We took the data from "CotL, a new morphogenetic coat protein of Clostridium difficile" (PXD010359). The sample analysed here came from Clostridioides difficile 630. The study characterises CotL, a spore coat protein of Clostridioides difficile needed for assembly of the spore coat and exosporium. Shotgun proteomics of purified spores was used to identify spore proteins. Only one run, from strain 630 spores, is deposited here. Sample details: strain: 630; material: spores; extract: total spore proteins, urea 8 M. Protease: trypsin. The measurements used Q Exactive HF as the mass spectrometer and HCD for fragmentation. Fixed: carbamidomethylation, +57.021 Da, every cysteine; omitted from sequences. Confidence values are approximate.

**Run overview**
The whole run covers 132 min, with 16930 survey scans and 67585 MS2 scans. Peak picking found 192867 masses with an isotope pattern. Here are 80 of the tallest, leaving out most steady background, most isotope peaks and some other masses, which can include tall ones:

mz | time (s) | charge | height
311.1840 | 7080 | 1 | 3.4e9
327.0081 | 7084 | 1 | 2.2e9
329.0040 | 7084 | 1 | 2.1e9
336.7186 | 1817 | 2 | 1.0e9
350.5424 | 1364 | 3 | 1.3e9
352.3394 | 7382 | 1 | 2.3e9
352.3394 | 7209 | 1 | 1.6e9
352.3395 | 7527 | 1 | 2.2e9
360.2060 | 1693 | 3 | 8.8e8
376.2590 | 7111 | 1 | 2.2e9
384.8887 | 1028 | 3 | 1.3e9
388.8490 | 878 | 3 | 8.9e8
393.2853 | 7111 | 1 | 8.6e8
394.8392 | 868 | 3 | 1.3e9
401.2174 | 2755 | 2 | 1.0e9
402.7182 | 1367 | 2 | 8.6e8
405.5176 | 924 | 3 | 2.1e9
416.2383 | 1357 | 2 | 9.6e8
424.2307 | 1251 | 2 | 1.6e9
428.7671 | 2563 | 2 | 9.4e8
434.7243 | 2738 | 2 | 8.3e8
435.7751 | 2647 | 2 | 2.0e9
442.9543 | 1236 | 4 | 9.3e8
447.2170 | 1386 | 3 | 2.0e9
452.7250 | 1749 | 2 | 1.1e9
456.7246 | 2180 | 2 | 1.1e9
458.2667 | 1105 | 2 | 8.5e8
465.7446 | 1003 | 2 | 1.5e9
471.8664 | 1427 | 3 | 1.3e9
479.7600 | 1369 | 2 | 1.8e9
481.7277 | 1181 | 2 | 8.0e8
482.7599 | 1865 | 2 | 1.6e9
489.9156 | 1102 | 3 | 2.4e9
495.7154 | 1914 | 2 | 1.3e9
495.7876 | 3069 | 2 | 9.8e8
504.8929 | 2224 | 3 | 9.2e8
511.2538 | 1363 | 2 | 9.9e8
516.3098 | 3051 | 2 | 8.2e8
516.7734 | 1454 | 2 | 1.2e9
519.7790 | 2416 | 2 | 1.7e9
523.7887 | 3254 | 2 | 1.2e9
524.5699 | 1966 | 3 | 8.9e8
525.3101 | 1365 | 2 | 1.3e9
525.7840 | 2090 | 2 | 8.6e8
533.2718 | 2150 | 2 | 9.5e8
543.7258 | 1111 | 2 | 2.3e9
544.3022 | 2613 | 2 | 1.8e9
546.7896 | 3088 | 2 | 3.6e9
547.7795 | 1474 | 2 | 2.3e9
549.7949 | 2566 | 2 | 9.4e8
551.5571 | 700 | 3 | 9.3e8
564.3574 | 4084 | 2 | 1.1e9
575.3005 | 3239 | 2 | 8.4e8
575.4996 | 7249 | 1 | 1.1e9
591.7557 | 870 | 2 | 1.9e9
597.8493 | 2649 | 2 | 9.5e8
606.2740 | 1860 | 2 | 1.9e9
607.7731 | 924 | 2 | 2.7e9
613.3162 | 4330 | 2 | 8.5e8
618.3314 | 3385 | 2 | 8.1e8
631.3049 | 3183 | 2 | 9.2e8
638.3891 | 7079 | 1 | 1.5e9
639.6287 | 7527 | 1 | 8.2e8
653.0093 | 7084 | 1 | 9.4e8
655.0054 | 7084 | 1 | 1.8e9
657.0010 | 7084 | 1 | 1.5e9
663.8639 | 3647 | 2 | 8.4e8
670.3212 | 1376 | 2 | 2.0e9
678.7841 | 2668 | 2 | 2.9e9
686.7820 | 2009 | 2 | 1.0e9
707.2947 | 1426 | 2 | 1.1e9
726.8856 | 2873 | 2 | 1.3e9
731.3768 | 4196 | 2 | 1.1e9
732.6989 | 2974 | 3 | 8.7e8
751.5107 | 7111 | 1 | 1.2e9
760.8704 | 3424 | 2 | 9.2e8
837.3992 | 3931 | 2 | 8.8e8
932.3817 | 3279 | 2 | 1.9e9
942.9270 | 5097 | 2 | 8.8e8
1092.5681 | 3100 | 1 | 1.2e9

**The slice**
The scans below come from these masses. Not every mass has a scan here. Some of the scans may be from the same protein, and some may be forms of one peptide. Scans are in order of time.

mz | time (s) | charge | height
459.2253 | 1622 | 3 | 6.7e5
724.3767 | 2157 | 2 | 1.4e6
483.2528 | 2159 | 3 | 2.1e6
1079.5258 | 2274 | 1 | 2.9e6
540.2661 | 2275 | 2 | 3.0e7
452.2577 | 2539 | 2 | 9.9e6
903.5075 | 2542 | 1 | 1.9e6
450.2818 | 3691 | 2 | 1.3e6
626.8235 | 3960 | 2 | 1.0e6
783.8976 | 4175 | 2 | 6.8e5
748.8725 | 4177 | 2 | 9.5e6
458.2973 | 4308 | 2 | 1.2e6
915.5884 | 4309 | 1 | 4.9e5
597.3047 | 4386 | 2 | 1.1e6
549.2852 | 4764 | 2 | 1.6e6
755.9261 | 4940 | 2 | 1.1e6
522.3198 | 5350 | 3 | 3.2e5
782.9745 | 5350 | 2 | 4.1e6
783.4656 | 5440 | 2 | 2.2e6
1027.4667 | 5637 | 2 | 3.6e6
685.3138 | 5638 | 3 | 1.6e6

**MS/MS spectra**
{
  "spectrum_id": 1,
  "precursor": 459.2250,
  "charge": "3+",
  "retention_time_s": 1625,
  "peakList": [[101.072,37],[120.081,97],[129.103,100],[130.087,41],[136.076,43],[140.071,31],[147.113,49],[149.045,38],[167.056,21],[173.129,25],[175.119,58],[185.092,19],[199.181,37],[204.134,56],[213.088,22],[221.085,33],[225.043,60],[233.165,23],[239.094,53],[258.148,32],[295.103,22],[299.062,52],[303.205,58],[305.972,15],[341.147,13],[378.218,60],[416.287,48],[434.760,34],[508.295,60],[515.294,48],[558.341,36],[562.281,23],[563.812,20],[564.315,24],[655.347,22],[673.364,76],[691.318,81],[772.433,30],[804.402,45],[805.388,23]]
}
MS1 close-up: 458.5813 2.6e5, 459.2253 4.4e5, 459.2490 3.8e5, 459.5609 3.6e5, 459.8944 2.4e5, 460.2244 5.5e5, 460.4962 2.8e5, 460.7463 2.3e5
Proposed peptide: NSGMDVVGTPDRK (prob. 0.85)
Protein: Site-specific recombinase, resolvase family (CD630_19050, Q187L8)
Fragment matches: [(129.103, "y1-H2O"), (673.364, "y6"), (147.113, "y1"), (515.294, "y4"), (130.087, "y1-NH3"), (258.148, "y4^2"), (772.433, "y7"), (655.347, "y6-H2O")]

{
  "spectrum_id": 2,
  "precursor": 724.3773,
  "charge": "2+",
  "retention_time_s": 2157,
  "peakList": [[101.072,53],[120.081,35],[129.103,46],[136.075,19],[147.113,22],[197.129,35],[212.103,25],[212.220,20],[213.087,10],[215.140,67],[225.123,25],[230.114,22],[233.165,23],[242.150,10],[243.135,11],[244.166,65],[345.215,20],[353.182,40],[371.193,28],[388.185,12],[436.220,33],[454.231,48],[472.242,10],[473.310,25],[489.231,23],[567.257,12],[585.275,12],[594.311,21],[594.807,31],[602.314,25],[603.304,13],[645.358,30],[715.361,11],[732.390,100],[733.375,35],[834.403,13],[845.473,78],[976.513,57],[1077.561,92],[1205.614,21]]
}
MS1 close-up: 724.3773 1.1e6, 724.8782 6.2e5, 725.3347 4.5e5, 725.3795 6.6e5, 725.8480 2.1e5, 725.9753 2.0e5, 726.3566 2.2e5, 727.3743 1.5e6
Proposed peptide: ELQTMISGDKTPK (prob. 0.99)
Protein: ABC-type transport system, sugar-family extracellular solute-binding protein (CD630_25500, Q182N7)
Fragment matches: [(732.390, "y7"), (1077.561, "y10"), (845.473, "y8"), (215.140, "a2"), (244.166, "y2"), (976.513, "y9"), (101.072, "imm. Q"), (454.231, "b4-H2O"), (129.103, "y1-H2O"), (353.182, "b3-H2O"), (594.807, "y11-NH3^2"), (645.358, "y6"), (371.193, "b3"), (473.310, "y4"), (212.103, "int(QT-H2O)"), (225.123, "b2-H2O"), (147.113, "y1"), (230.114, "int(QT)"), (1205.614, "y11"), (594.311, "y11-H2O^2"), (345.215, "y3"), (388.185, "int(SGDK)"), (585.275, "b5-H2O"), (243.135, "b2"), (472.242, "b4"), (242.150, "int(LQ)")]

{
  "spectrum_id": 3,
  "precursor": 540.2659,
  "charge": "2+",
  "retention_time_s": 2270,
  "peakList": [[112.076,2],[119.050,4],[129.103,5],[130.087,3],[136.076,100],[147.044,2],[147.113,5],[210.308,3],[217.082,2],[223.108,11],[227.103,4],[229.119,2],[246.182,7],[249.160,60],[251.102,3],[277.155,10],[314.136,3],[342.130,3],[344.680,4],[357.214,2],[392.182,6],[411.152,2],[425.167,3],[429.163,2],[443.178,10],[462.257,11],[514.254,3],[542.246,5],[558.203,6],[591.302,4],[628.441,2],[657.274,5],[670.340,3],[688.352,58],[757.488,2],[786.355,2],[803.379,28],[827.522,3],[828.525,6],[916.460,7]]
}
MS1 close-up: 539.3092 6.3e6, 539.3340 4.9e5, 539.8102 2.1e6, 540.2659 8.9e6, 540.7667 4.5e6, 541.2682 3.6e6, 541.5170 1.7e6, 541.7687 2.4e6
Proposed peptide: YLDPESEVK (prob. 0.99)
Protein: Ribosome hibernation promoting factor (hpf, Q182C9)
Fragment matches: [(136.076, "imm. Y"), (249.160, "a2"), (688.352, "y6"), (803.379, "y7"), (462.257, "y4"), (277.155, "b2"), (443.178, "int(PESE)"), (246.182, "y2"), (916.460, "y8"), (392.182, "b3"), (129.103, "y1-H2O"), (542.246, "int(PESEV)"), (147.113, "y1"), (227.103, "int(PE)"), (344.680, "y6^2"), (591.302, "y5"), (130.087, "y1-NH3"), (342.130, "int(DPE)"), (314.136, "int(PES)"), (670.340, "y6-H2O"), (429.163, "int(DPES)"), (229.119, "int(LD)"), (357.214, "y3-H2O"), (217.082, "int(ES)"), (786.355, "y7-NH3")]

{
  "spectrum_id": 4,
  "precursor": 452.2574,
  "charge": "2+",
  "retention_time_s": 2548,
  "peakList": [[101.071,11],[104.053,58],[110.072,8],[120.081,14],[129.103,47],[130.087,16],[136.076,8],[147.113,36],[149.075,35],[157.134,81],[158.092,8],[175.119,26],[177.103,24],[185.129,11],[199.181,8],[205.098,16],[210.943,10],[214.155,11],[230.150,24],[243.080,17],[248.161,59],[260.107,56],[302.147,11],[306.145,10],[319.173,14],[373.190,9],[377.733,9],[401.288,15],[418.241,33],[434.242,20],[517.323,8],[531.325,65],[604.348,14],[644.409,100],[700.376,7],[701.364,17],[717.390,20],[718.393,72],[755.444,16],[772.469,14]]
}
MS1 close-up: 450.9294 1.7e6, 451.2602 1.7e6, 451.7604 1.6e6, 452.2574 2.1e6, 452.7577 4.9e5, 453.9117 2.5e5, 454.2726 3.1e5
Proposed peptide: MQIIVSGR (prob. 0.99)
Protein: Ribosome hibernation promoting factor (hpf, Q182C9)
Fragment matches: [(644.409, "y6"), (531.325, "y5"), (104.053, "imm. M"), (260.107, "b2"), (418.241, "y4"), (175.119, "y1"), (243.080, "b2-NH3"), (755.444, "y7-NH3"), (772.469, "y7"), (319.173, "y3"), (101.071, "imm. Q"), (302.147, "y3-NH3"), (377.733, "y7-H2O^2"), (373.190, "b3"), (158.092, "y1-NH3")]

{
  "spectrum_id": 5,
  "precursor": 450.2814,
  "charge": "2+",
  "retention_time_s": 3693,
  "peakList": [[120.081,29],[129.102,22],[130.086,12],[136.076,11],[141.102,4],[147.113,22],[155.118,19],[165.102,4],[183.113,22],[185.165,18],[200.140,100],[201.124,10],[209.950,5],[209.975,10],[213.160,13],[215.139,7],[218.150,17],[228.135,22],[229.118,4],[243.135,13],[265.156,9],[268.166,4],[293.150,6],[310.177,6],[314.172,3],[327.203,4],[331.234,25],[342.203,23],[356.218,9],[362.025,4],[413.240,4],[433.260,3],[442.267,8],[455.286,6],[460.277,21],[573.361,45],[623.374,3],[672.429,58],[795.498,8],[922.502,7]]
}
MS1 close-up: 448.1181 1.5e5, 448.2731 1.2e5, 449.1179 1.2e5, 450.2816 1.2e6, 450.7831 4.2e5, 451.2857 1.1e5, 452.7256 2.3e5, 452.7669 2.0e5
Proposed peptide: NLVIELAK (prob. 0.99)
Protein: Site-specific recombinase, resolvase family (CD630_19050, Q187L8)
Fragment matches: [(200.140, "a2"), (672.429, "y6"), (573.361, "y5"), (331.234, "y3"), (342.203, "int(VIE)"), (147.113, "y1"), (129.102, "y1-H2O"), (228.135, "b2"), (460.277, "y4"), (185.165, "int(LV-CO)"), (218.150, "y2"), (243.135, "int(IE)"), (213.160, "int(LV)"), (130.086, "y1-NH3"), (201.124, "y2-NH3"), (356.218, "int(IEL)"), (442.267, "y4-H2O"), (215.139, "int(IE-CO)"), (455.286, "int(LVIE)"), (310.177, "b3-NH3"), (327.203, "b3"), (314.172, "int(ELA)")]

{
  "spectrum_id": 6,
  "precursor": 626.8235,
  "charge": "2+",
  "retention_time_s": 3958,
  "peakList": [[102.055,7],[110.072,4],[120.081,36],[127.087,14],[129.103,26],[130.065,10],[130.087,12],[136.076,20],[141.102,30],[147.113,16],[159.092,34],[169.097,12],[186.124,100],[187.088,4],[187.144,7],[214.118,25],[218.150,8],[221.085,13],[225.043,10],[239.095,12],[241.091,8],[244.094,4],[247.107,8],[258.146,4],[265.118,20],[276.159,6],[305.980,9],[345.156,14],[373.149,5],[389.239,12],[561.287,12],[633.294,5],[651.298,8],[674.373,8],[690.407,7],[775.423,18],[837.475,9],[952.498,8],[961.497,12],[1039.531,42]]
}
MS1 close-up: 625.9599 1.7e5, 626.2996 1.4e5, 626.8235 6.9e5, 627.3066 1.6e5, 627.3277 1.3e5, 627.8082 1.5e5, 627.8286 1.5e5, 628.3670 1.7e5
Proposed peptide: NVSDFSTLIEK (prob. 0.99)
Protein: Site-specific recombinase, resolvase family (CD630_19050, Q187L8)
Fragment matches: [(186.124, "a2"), (1039.531, "y9"), (120.081, "imm. F"), (129.103, "y1-H2O"), (214.118, "b2"), (147.113, "y1"), (130.087, "y1-NH3"), (389.239, "y3"), (561.287, "y10-NH3^2"), (837.475, "y7"), (952.498, "y8"), (102.055, "imm. E"), (690.407, "y6"), (276.159, "y2"), (258.146, "y2-H2O")]

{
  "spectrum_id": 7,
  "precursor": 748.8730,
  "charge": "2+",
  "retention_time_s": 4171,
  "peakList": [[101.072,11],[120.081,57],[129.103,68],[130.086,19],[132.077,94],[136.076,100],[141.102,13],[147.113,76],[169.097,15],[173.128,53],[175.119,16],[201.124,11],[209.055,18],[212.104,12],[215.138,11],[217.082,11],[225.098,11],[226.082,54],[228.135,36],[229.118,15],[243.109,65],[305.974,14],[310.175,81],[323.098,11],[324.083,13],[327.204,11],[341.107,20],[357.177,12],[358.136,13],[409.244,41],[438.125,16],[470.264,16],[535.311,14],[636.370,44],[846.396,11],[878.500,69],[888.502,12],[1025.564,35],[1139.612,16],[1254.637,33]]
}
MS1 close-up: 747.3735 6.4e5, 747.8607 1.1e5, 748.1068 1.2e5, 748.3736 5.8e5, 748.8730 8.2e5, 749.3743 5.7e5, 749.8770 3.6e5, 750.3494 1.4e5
Proposed peptide: NQDNFEINIVYK (prob. 0.99)
Protein: Ribosome hibernation promoting factor (hpf, Q182C9)
Fragment matches: [(136.076, "imm. Y"), (310.175, "y2"), (147.113, "y1"), (878.500, "y7"), (129.103, "y1-H2O"), (243.109, "b2"), (120.081, "imm. F"), (226.082, "b2-NH3"), (636.370, "y5"), (409.244, "y3"), (228.135, "int(IN)"), (1025.564, "y8"), (1254.637, "y10"), (341.107, "b3-NH3"), (130.086, "y1-NH3"), (1139.612, "y9"), (470.264, "int(EINI)"), (358.136, "b3"), (357.177, "int(EIN)"), (327.204, "int(NIV)"), (101.072, "imm. Q"), (225.098, "b2-H2O")]

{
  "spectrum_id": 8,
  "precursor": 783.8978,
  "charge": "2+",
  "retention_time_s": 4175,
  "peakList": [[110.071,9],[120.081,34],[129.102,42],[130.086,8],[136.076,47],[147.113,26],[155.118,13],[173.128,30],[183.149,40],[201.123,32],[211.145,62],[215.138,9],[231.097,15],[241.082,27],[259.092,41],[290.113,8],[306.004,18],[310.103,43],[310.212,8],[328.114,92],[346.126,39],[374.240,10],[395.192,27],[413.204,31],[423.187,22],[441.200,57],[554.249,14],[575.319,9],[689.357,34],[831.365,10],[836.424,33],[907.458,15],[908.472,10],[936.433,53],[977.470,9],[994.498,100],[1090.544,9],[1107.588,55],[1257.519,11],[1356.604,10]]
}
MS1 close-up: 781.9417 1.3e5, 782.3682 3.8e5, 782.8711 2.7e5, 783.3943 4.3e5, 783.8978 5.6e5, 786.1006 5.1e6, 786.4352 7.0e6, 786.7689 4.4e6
Proposed peptide: EESIISAFNSNNIK at M+1 (prob. 0.99)
Protein: Site-specific recombinase, resolvase family (CD630_19050, Q187L8)
Fragment matches: [(994.498, "y9"), (328.114, "b3-H2O"), (441.200, "b4-H2O"), (1107.588, "y10"), (129.102, "y1-H2O"), (259.092, "b2"), (346.126, "b3"), (689.357, "y6"), (120.081, "imm. F"), (836.424, "y7"), (201.123, "int(SI)"), (173.128, "int(SI-CO)"), (241.082, "b2-H2O"), (147.113, "y1"), (231.097, "a2"), (907.458, "y8"), (374.240, "y3"), (977.470, "y9-NH3"), (575.319, "y5"), (1090.544, "y10-NH3"), (130.086, "y1-NH3")]

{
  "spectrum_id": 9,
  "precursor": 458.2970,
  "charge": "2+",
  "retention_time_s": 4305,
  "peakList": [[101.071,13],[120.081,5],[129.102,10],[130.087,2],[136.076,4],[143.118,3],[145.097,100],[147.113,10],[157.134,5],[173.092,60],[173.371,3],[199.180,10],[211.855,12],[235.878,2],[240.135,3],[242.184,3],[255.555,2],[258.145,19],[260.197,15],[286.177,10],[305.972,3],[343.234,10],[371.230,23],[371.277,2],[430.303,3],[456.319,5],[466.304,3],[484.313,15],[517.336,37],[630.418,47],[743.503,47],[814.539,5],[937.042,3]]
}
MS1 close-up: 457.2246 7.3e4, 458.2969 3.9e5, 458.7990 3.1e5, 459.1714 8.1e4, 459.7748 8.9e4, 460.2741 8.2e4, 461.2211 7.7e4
Proposed peptide: TALLSGLIK (prob. 0.99)
Protein: Site-specific recombinase, resolvase family (CD630_19050, Q187L8)
Fragment matches: [(145.097, "a2"), (173.092, "b2"), (743.503, "y7"), (630.418, "y6"), (517.336, "y5"), (371.230, "int(LLSG)"), (258.145, "int(LSG)"), (260.197, "y2"), (147.113, "y1"), (286.177, "b3"), (129.102, "y1-H2O"), (814.539, "y8"), (430.303, "y4"), (240.135, "int(LSG-H2O)"), (242.184, "y2-H2O"), (130.087, "y1-NH3")]

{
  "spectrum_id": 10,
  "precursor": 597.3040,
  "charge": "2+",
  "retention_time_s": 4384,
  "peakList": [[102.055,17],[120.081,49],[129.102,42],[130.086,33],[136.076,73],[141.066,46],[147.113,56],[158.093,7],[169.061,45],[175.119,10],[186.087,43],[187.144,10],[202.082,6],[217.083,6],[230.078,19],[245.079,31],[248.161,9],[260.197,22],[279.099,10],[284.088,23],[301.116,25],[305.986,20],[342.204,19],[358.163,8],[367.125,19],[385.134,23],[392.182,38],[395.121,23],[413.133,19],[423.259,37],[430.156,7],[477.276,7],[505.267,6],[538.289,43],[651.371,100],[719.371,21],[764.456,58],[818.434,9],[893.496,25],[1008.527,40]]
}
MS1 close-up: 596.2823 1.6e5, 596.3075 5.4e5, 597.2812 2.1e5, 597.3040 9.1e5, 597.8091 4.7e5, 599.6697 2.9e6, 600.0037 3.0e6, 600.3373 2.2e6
Proposed peptide: ANDEILDYLK (prob. 0.99)
Protein: Site-specific recombinase, resolvase family (CD630_19050, Q187L8)
Fragment matches: [(651.371, "y5"), (136.076, "imm. Y"), (764.456, "y6"), (147.113, "y1"), (169.061, "b2-NH3"), (186.087, "b2"), (538.289, "y4"), (129.102, "y1-H2O"), (1008.527, "y8"), (392.182, "int(LDY)"), (423.259, "y3"), (130.086, "y1-NH3"), (245.079, "int(DE)"), (893.496, "y7"), (301.116, "b3"), (284.088, "b3-NH3"), (260.197, "y2"), (230.078, "int(ND)"), (342.204, "int(ILD)"), (413.133, "b4-NH3"), (102.055, "imm. E"), (279.099, "int(DY)"), (358.163, "int(DEI)"), (158.093, "a2"), (430.156, "b4"), (202.082, "int(ND-CO)"), (505.267, "int(ILDY)"), (217.083, "int(DE-CO)")]

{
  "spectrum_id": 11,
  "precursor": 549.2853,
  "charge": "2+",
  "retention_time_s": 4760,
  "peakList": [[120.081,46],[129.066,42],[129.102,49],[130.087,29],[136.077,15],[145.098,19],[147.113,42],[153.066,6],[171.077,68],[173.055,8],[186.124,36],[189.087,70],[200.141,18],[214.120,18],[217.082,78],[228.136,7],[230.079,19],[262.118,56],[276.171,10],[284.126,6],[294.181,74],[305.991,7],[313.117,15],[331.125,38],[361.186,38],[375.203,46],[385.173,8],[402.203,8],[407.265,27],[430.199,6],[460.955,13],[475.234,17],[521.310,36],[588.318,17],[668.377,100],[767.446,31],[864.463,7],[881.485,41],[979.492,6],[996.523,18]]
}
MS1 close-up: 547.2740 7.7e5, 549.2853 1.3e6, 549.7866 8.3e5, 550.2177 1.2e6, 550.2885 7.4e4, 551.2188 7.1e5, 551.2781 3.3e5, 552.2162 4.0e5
Proposed peptide: TDNVFNIFK (prob. 0.99)
Protein: Site-specific recombinase, resolvase family (CD630_19050, Q187L8)
Fragment matches: [(668.377, "y5"), (217.082, "b2"), (294.181, "y2"), (189.087, "a2"), (262.118, "int(FN)"), (129.102, "y1-H2O"), (120.081, "imm. F"), (375.203, "int(FNI)"), (147.113, "y1"), (881.485, "y7"), (331.125, "b3"), (361.186, "int(NVF)"), (521.310, "y4"), (186.124, "int(NV-CO)"), (767.446, "y6"), (130.087, "y1-NH3"), (407.265, "y3"), (230.079, "int(DN)"), (214.120, "int(NV)"), (996.523, "y8"), (200.141, "int(NI-CO)"), (313.117, "b3-H2O"), (276.171, "y2-H2O"), (228.136, "int(NI)"), (864.463, "y7-NH3"), (979.492, "y8-NH3")]

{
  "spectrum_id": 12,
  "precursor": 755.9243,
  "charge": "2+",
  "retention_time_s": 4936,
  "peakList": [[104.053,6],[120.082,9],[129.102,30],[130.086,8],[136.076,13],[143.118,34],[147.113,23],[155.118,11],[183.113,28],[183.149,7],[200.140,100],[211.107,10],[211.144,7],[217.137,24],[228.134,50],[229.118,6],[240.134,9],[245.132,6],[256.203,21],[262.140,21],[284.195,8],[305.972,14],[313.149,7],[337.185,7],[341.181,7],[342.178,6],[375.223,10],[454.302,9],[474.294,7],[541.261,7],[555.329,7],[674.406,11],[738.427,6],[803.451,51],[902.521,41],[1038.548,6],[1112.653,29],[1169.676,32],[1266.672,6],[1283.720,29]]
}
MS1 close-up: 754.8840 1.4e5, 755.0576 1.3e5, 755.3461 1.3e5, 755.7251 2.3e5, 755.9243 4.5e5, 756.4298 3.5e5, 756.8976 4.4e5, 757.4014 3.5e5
Proposed peptide: NLNGPLVESLVIDK (prob. 0.99)
Protein: Site-specific recombinase, resolvase family (CD630_19050, Q187L8)
Fragment matches: [(200.140, "a2"), (803.451, "y7"), (228.134, "b2"), (902.521, "y8"), (1169.676, "y11"), (129.102, "y1-H2O"), (1112.653, "y10"), (1283.720, "y12"), (147.113, "y1"), (262.140, "y2"), (674.406, "y6"), (211.107, "b2-NH3"), (375.223, "y3"), (130.086, "y1-NH3"), (474.294, "y4"), (211.144, "int(PL)"), (183.149, "int(PL-CO)"), (229.118, "int(VE)"), (342.178, "b3")]

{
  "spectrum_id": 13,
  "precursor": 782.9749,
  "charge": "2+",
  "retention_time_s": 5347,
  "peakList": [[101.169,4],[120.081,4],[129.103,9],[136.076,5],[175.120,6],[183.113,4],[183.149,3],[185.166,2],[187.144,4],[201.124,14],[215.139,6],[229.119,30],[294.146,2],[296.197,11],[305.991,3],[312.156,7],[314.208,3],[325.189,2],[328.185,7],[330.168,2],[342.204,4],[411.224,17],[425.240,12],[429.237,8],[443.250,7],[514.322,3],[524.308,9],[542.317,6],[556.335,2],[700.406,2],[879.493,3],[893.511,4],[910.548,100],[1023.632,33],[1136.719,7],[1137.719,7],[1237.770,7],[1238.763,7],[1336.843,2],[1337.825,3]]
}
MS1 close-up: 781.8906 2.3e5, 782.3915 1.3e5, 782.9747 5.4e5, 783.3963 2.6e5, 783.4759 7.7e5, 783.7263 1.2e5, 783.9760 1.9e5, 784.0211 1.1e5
Proposed peptide: VEVTIIPINGQIIR (prob. 0.99)
Protein: Ribosome hibernation promoting factor (hpf, Q182C9)
Fragment matches: [(910.548, "y8"), (1023.632, "y9"), (229.119, "b2"), (411.224, "b4-H2O"), (201.124, "a2"), (296.197, "int(VTI-H2O)"), (524.308, "b5-H2O"), (429.237, "b4"), (1238.763, "y11 isotope"), (328.185, "b3"), (1137.719, "y10 isotope"), (443.250, "int(EVTI)"), (1136.719, "y10"), (1237.770, "y11"), (312.156, "int(EVT-H2O)"), (542.317, "b5"), (215.139, "int(TI)"), (175.120, "y1"), (893.511, "y8-NH3"), (187.144, "int(TI-CO)"), (514.322, "a5"), (314.208, "int(VTI)"), (1336.843, "y12"), (325.189, "int(PIN)"), (700.406, "y6"), (330.168, "int(EVT)")]

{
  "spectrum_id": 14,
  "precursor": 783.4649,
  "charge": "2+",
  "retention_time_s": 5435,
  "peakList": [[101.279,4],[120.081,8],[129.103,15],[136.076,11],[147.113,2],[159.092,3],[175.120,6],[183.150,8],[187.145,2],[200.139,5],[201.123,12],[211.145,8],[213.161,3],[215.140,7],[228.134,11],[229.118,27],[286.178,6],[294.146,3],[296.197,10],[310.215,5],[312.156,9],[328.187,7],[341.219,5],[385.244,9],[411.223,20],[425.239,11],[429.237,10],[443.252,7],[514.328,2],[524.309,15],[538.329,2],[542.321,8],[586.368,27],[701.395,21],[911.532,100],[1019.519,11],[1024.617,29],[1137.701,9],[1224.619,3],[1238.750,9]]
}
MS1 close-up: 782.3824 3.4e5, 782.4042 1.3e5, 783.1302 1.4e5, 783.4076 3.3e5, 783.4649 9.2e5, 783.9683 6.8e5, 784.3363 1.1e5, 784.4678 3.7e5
Relative to scan 13, the neutral mass is about 0.98 Da heavier. Recurring here: that scan's b2, b3, b4, b5 and y1. Moved by the same mass: scan 13's y6 to 701.395, y8 to 911.532, y9 to 1024.617, y10 to 1137.701, y11 to 1238.750.
Proposed peptide: VEVTIIPIN[Deamidated]GQIIR (prob. 0.99)
Protein: Ribosome hibernation promoting factor (hpf, Q182C9)
Fragment matches: [(911.532, "y8"), (1024.617, "y9"), (586.368, "y5"), (229.118, "b2"), (701.395, "y6"), (411.223, "b4-H2O"), (524.309, "b5-H2O"), (201.123, "a2"), (429.237, "b4"), (1238.750, "y11"), (1137.701, "y10"), (183.150, "int(IP-CO)"), (542.321, "b5"), (211.145, "int(IP)"), (328.187, "b3"), (215.140, "int(TI)"), (443.252, "int(EVTI)"), (175.120, "y1"), (514.328, "a5"), (187.145, "int(TI-CO)")]

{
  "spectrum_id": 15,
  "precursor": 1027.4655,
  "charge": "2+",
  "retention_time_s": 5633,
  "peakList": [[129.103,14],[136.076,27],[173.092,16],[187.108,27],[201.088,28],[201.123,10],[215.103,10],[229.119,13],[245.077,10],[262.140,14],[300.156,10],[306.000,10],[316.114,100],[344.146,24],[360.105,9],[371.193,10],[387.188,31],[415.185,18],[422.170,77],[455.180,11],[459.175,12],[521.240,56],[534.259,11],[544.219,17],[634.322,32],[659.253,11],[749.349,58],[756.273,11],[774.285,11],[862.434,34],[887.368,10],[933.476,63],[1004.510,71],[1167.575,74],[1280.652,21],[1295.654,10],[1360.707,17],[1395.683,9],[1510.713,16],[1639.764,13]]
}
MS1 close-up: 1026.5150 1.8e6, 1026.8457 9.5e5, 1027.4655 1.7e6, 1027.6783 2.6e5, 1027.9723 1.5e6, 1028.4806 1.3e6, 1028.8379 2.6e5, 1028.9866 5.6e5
Proposed peptide: AEDVEDDLYAAIDIVCDK (prob. 0.99)
Protein: Ribosome hibernation promoting factor (hpf, Q182C9)
Fragment matches: [(316.114, "b3"), (422.170, "y3"), (1167.575, "y10"), (1004.510, "y9"), (933.476, "y8"), (749.349, "y6"), (521.240, "y4"), (862.434, "y7"), (634.322, "y5"), (387.188, "a4"), (201.088, "b2"), (136.076, "imm. Y"), (187.108, "int(DV-CO)"), (344.146, "int(EDV)"), (1280.652, "y11"), (415.185, "b4"), (544.219, "b5"), (173.092, "a2"), (1510.713, "y13"), (262.140, "y2"), (129.103, "y1-H2O"), (229.119, "int(VE)"), (1639.764, "y14"), (459.175, "int(DVED)"), (659.253, "b6"), (774.285, "b7"), (756.273, "b7-H2O"), (201.123, "int(VE-CO)"), (887.368, "b8"), (371.193, "int(AAID)"), (300.156, "int(AID)"), (245.077, "int(ED)"), (215.103, "int(DV)"), (1395.683, "y12"), (360.105, "int(EDD)")]

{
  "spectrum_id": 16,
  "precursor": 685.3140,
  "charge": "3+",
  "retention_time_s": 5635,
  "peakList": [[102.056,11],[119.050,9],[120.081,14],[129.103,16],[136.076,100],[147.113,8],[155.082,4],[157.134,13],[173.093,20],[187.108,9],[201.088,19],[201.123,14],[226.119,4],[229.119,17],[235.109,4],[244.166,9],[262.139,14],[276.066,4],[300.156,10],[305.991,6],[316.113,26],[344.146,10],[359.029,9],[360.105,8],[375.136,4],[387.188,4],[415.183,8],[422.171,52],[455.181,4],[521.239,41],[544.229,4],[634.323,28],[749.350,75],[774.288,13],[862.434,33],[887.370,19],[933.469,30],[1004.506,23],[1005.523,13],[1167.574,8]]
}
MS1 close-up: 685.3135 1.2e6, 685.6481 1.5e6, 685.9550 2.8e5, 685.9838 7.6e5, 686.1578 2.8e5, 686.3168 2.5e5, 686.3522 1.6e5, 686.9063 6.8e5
The same neutral mass as scan 15, at another charge and at about the same time. The peaks in common include scan 15's y3, y4, y5, y6, y7, y8, y9 and y10.
Proposed peptide: AEDVEDDLYAAIDIVCDK (prob. 0.99)
Protein: Ribosome hibernation promoting factor (hpf, Q182C9)
Fragment matches: [(136.076, "imm. Y"), (749.350, "y6"), (422.171, "y3"), (521.239, "y4"), (862.434, "y7"), (933.469, "y8"), (634.323, "y5"), (316.113, "b3"), (1004.506, "y9"), (173.093, "a2"), (201.088, "b2"), (887.370, "b8"), (229.119, "int(VE)"), (129.103, "y1-H2O"), (201.123, "int(VE-CO)"), (262.139, "y2"), (774.288, "b7"), (102.056, "imm. E"), (344.146, "int(EDV)"), (300.156, "int(AID)"), (147.113, "y1"), (360.105, "int(EDD)"), (415.183, "b4"), (1167.574, "y10"), (387.188, "a4"), (544.229, "b5"), (276.066, "int(CD)"), (375.136, "int(VCD)"), (235.109, "int(YA)")]

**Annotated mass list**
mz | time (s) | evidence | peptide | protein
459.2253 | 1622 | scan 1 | NSGMDVVGTPDRK | Site-specific recombinase, resolvase family (Q187L8)
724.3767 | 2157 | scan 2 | ELQTMISGDKTPK | ABC-type transport system, sugar-family extracellular solute-binding protein (Q182N7)
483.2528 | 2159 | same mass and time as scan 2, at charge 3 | ELQTMISGDKTPK | ABC-type transport system, sugar-family extracellular solute-binding protein (Q182N7)
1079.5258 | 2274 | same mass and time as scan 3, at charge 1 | YLDPESEVK | hpf
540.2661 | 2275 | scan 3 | YLDPESEVK | hpf
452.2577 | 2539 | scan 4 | MQIIVSGR | hpf
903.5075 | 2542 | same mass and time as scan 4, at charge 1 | MQIIVSGR | hpf
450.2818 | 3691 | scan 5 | NLVIELAK | Site-specific recombinase, resolvase family (Q187L8)
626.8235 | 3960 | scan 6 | NVSDFSTLIEK | Site-specific recombinase, resolvase family (Q187L8)
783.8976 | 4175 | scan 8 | EESIISAFNSNNIK at M+1 | Site-specific recombinase, resolvase family (Q187L8)
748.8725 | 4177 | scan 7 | NQDNFEINIVYK | hpf
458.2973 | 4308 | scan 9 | TALLSGLIK | Site-specific recombinase, resolvase family (Q187L8)
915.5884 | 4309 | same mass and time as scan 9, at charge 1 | TALLSGLIK | Site-specific recombinase, resolvase family (Q187L8)
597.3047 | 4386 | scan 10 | ANDEILDYLK | Site-specific recombinase, resolvase family (Q187L8)
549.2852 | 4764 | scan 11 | TDNVFNIFK | Site-specific recombinase, resolvase family (Q187L8)
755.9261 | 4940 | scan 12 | NLNGPLVESLVIDK | Site-specific recombinase, resolvase family (Q187L8)
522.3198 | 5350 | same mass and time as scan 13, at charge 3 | VEVTIIPINGQIIR | hpf
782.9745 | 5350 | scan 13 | VEVTIIPINGQIIR | hpf
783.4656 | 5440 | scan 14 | VEVTIIPIN[Deamidated]GQIIR | hpf
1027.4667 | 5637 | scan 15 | AEDVEDDLYAAIDIVCDK | hpf
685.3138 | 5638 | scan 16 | AEDVEDDLYAAIDIVCDK | hpf

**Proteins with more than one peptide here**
- Scans 1, 5, 6, 8, 9, 10, 11 and 12: 8 peptides of Site-specific recombinase, resolvase family (CD630_19050, Q187L8). These scans cover residues 82-92, 238-260, 311-319, 361-374, 380-402 and 421-428 of its 532 residues.
- Scans 3, 4, 7, 13, 14, 15 and 16: 5 peptides of Ribosome hibernation promoting factor (hpf, Q182C9). These scans cover residues 1-8, 30-38, 50-81 and 164-175 of its 187 residues.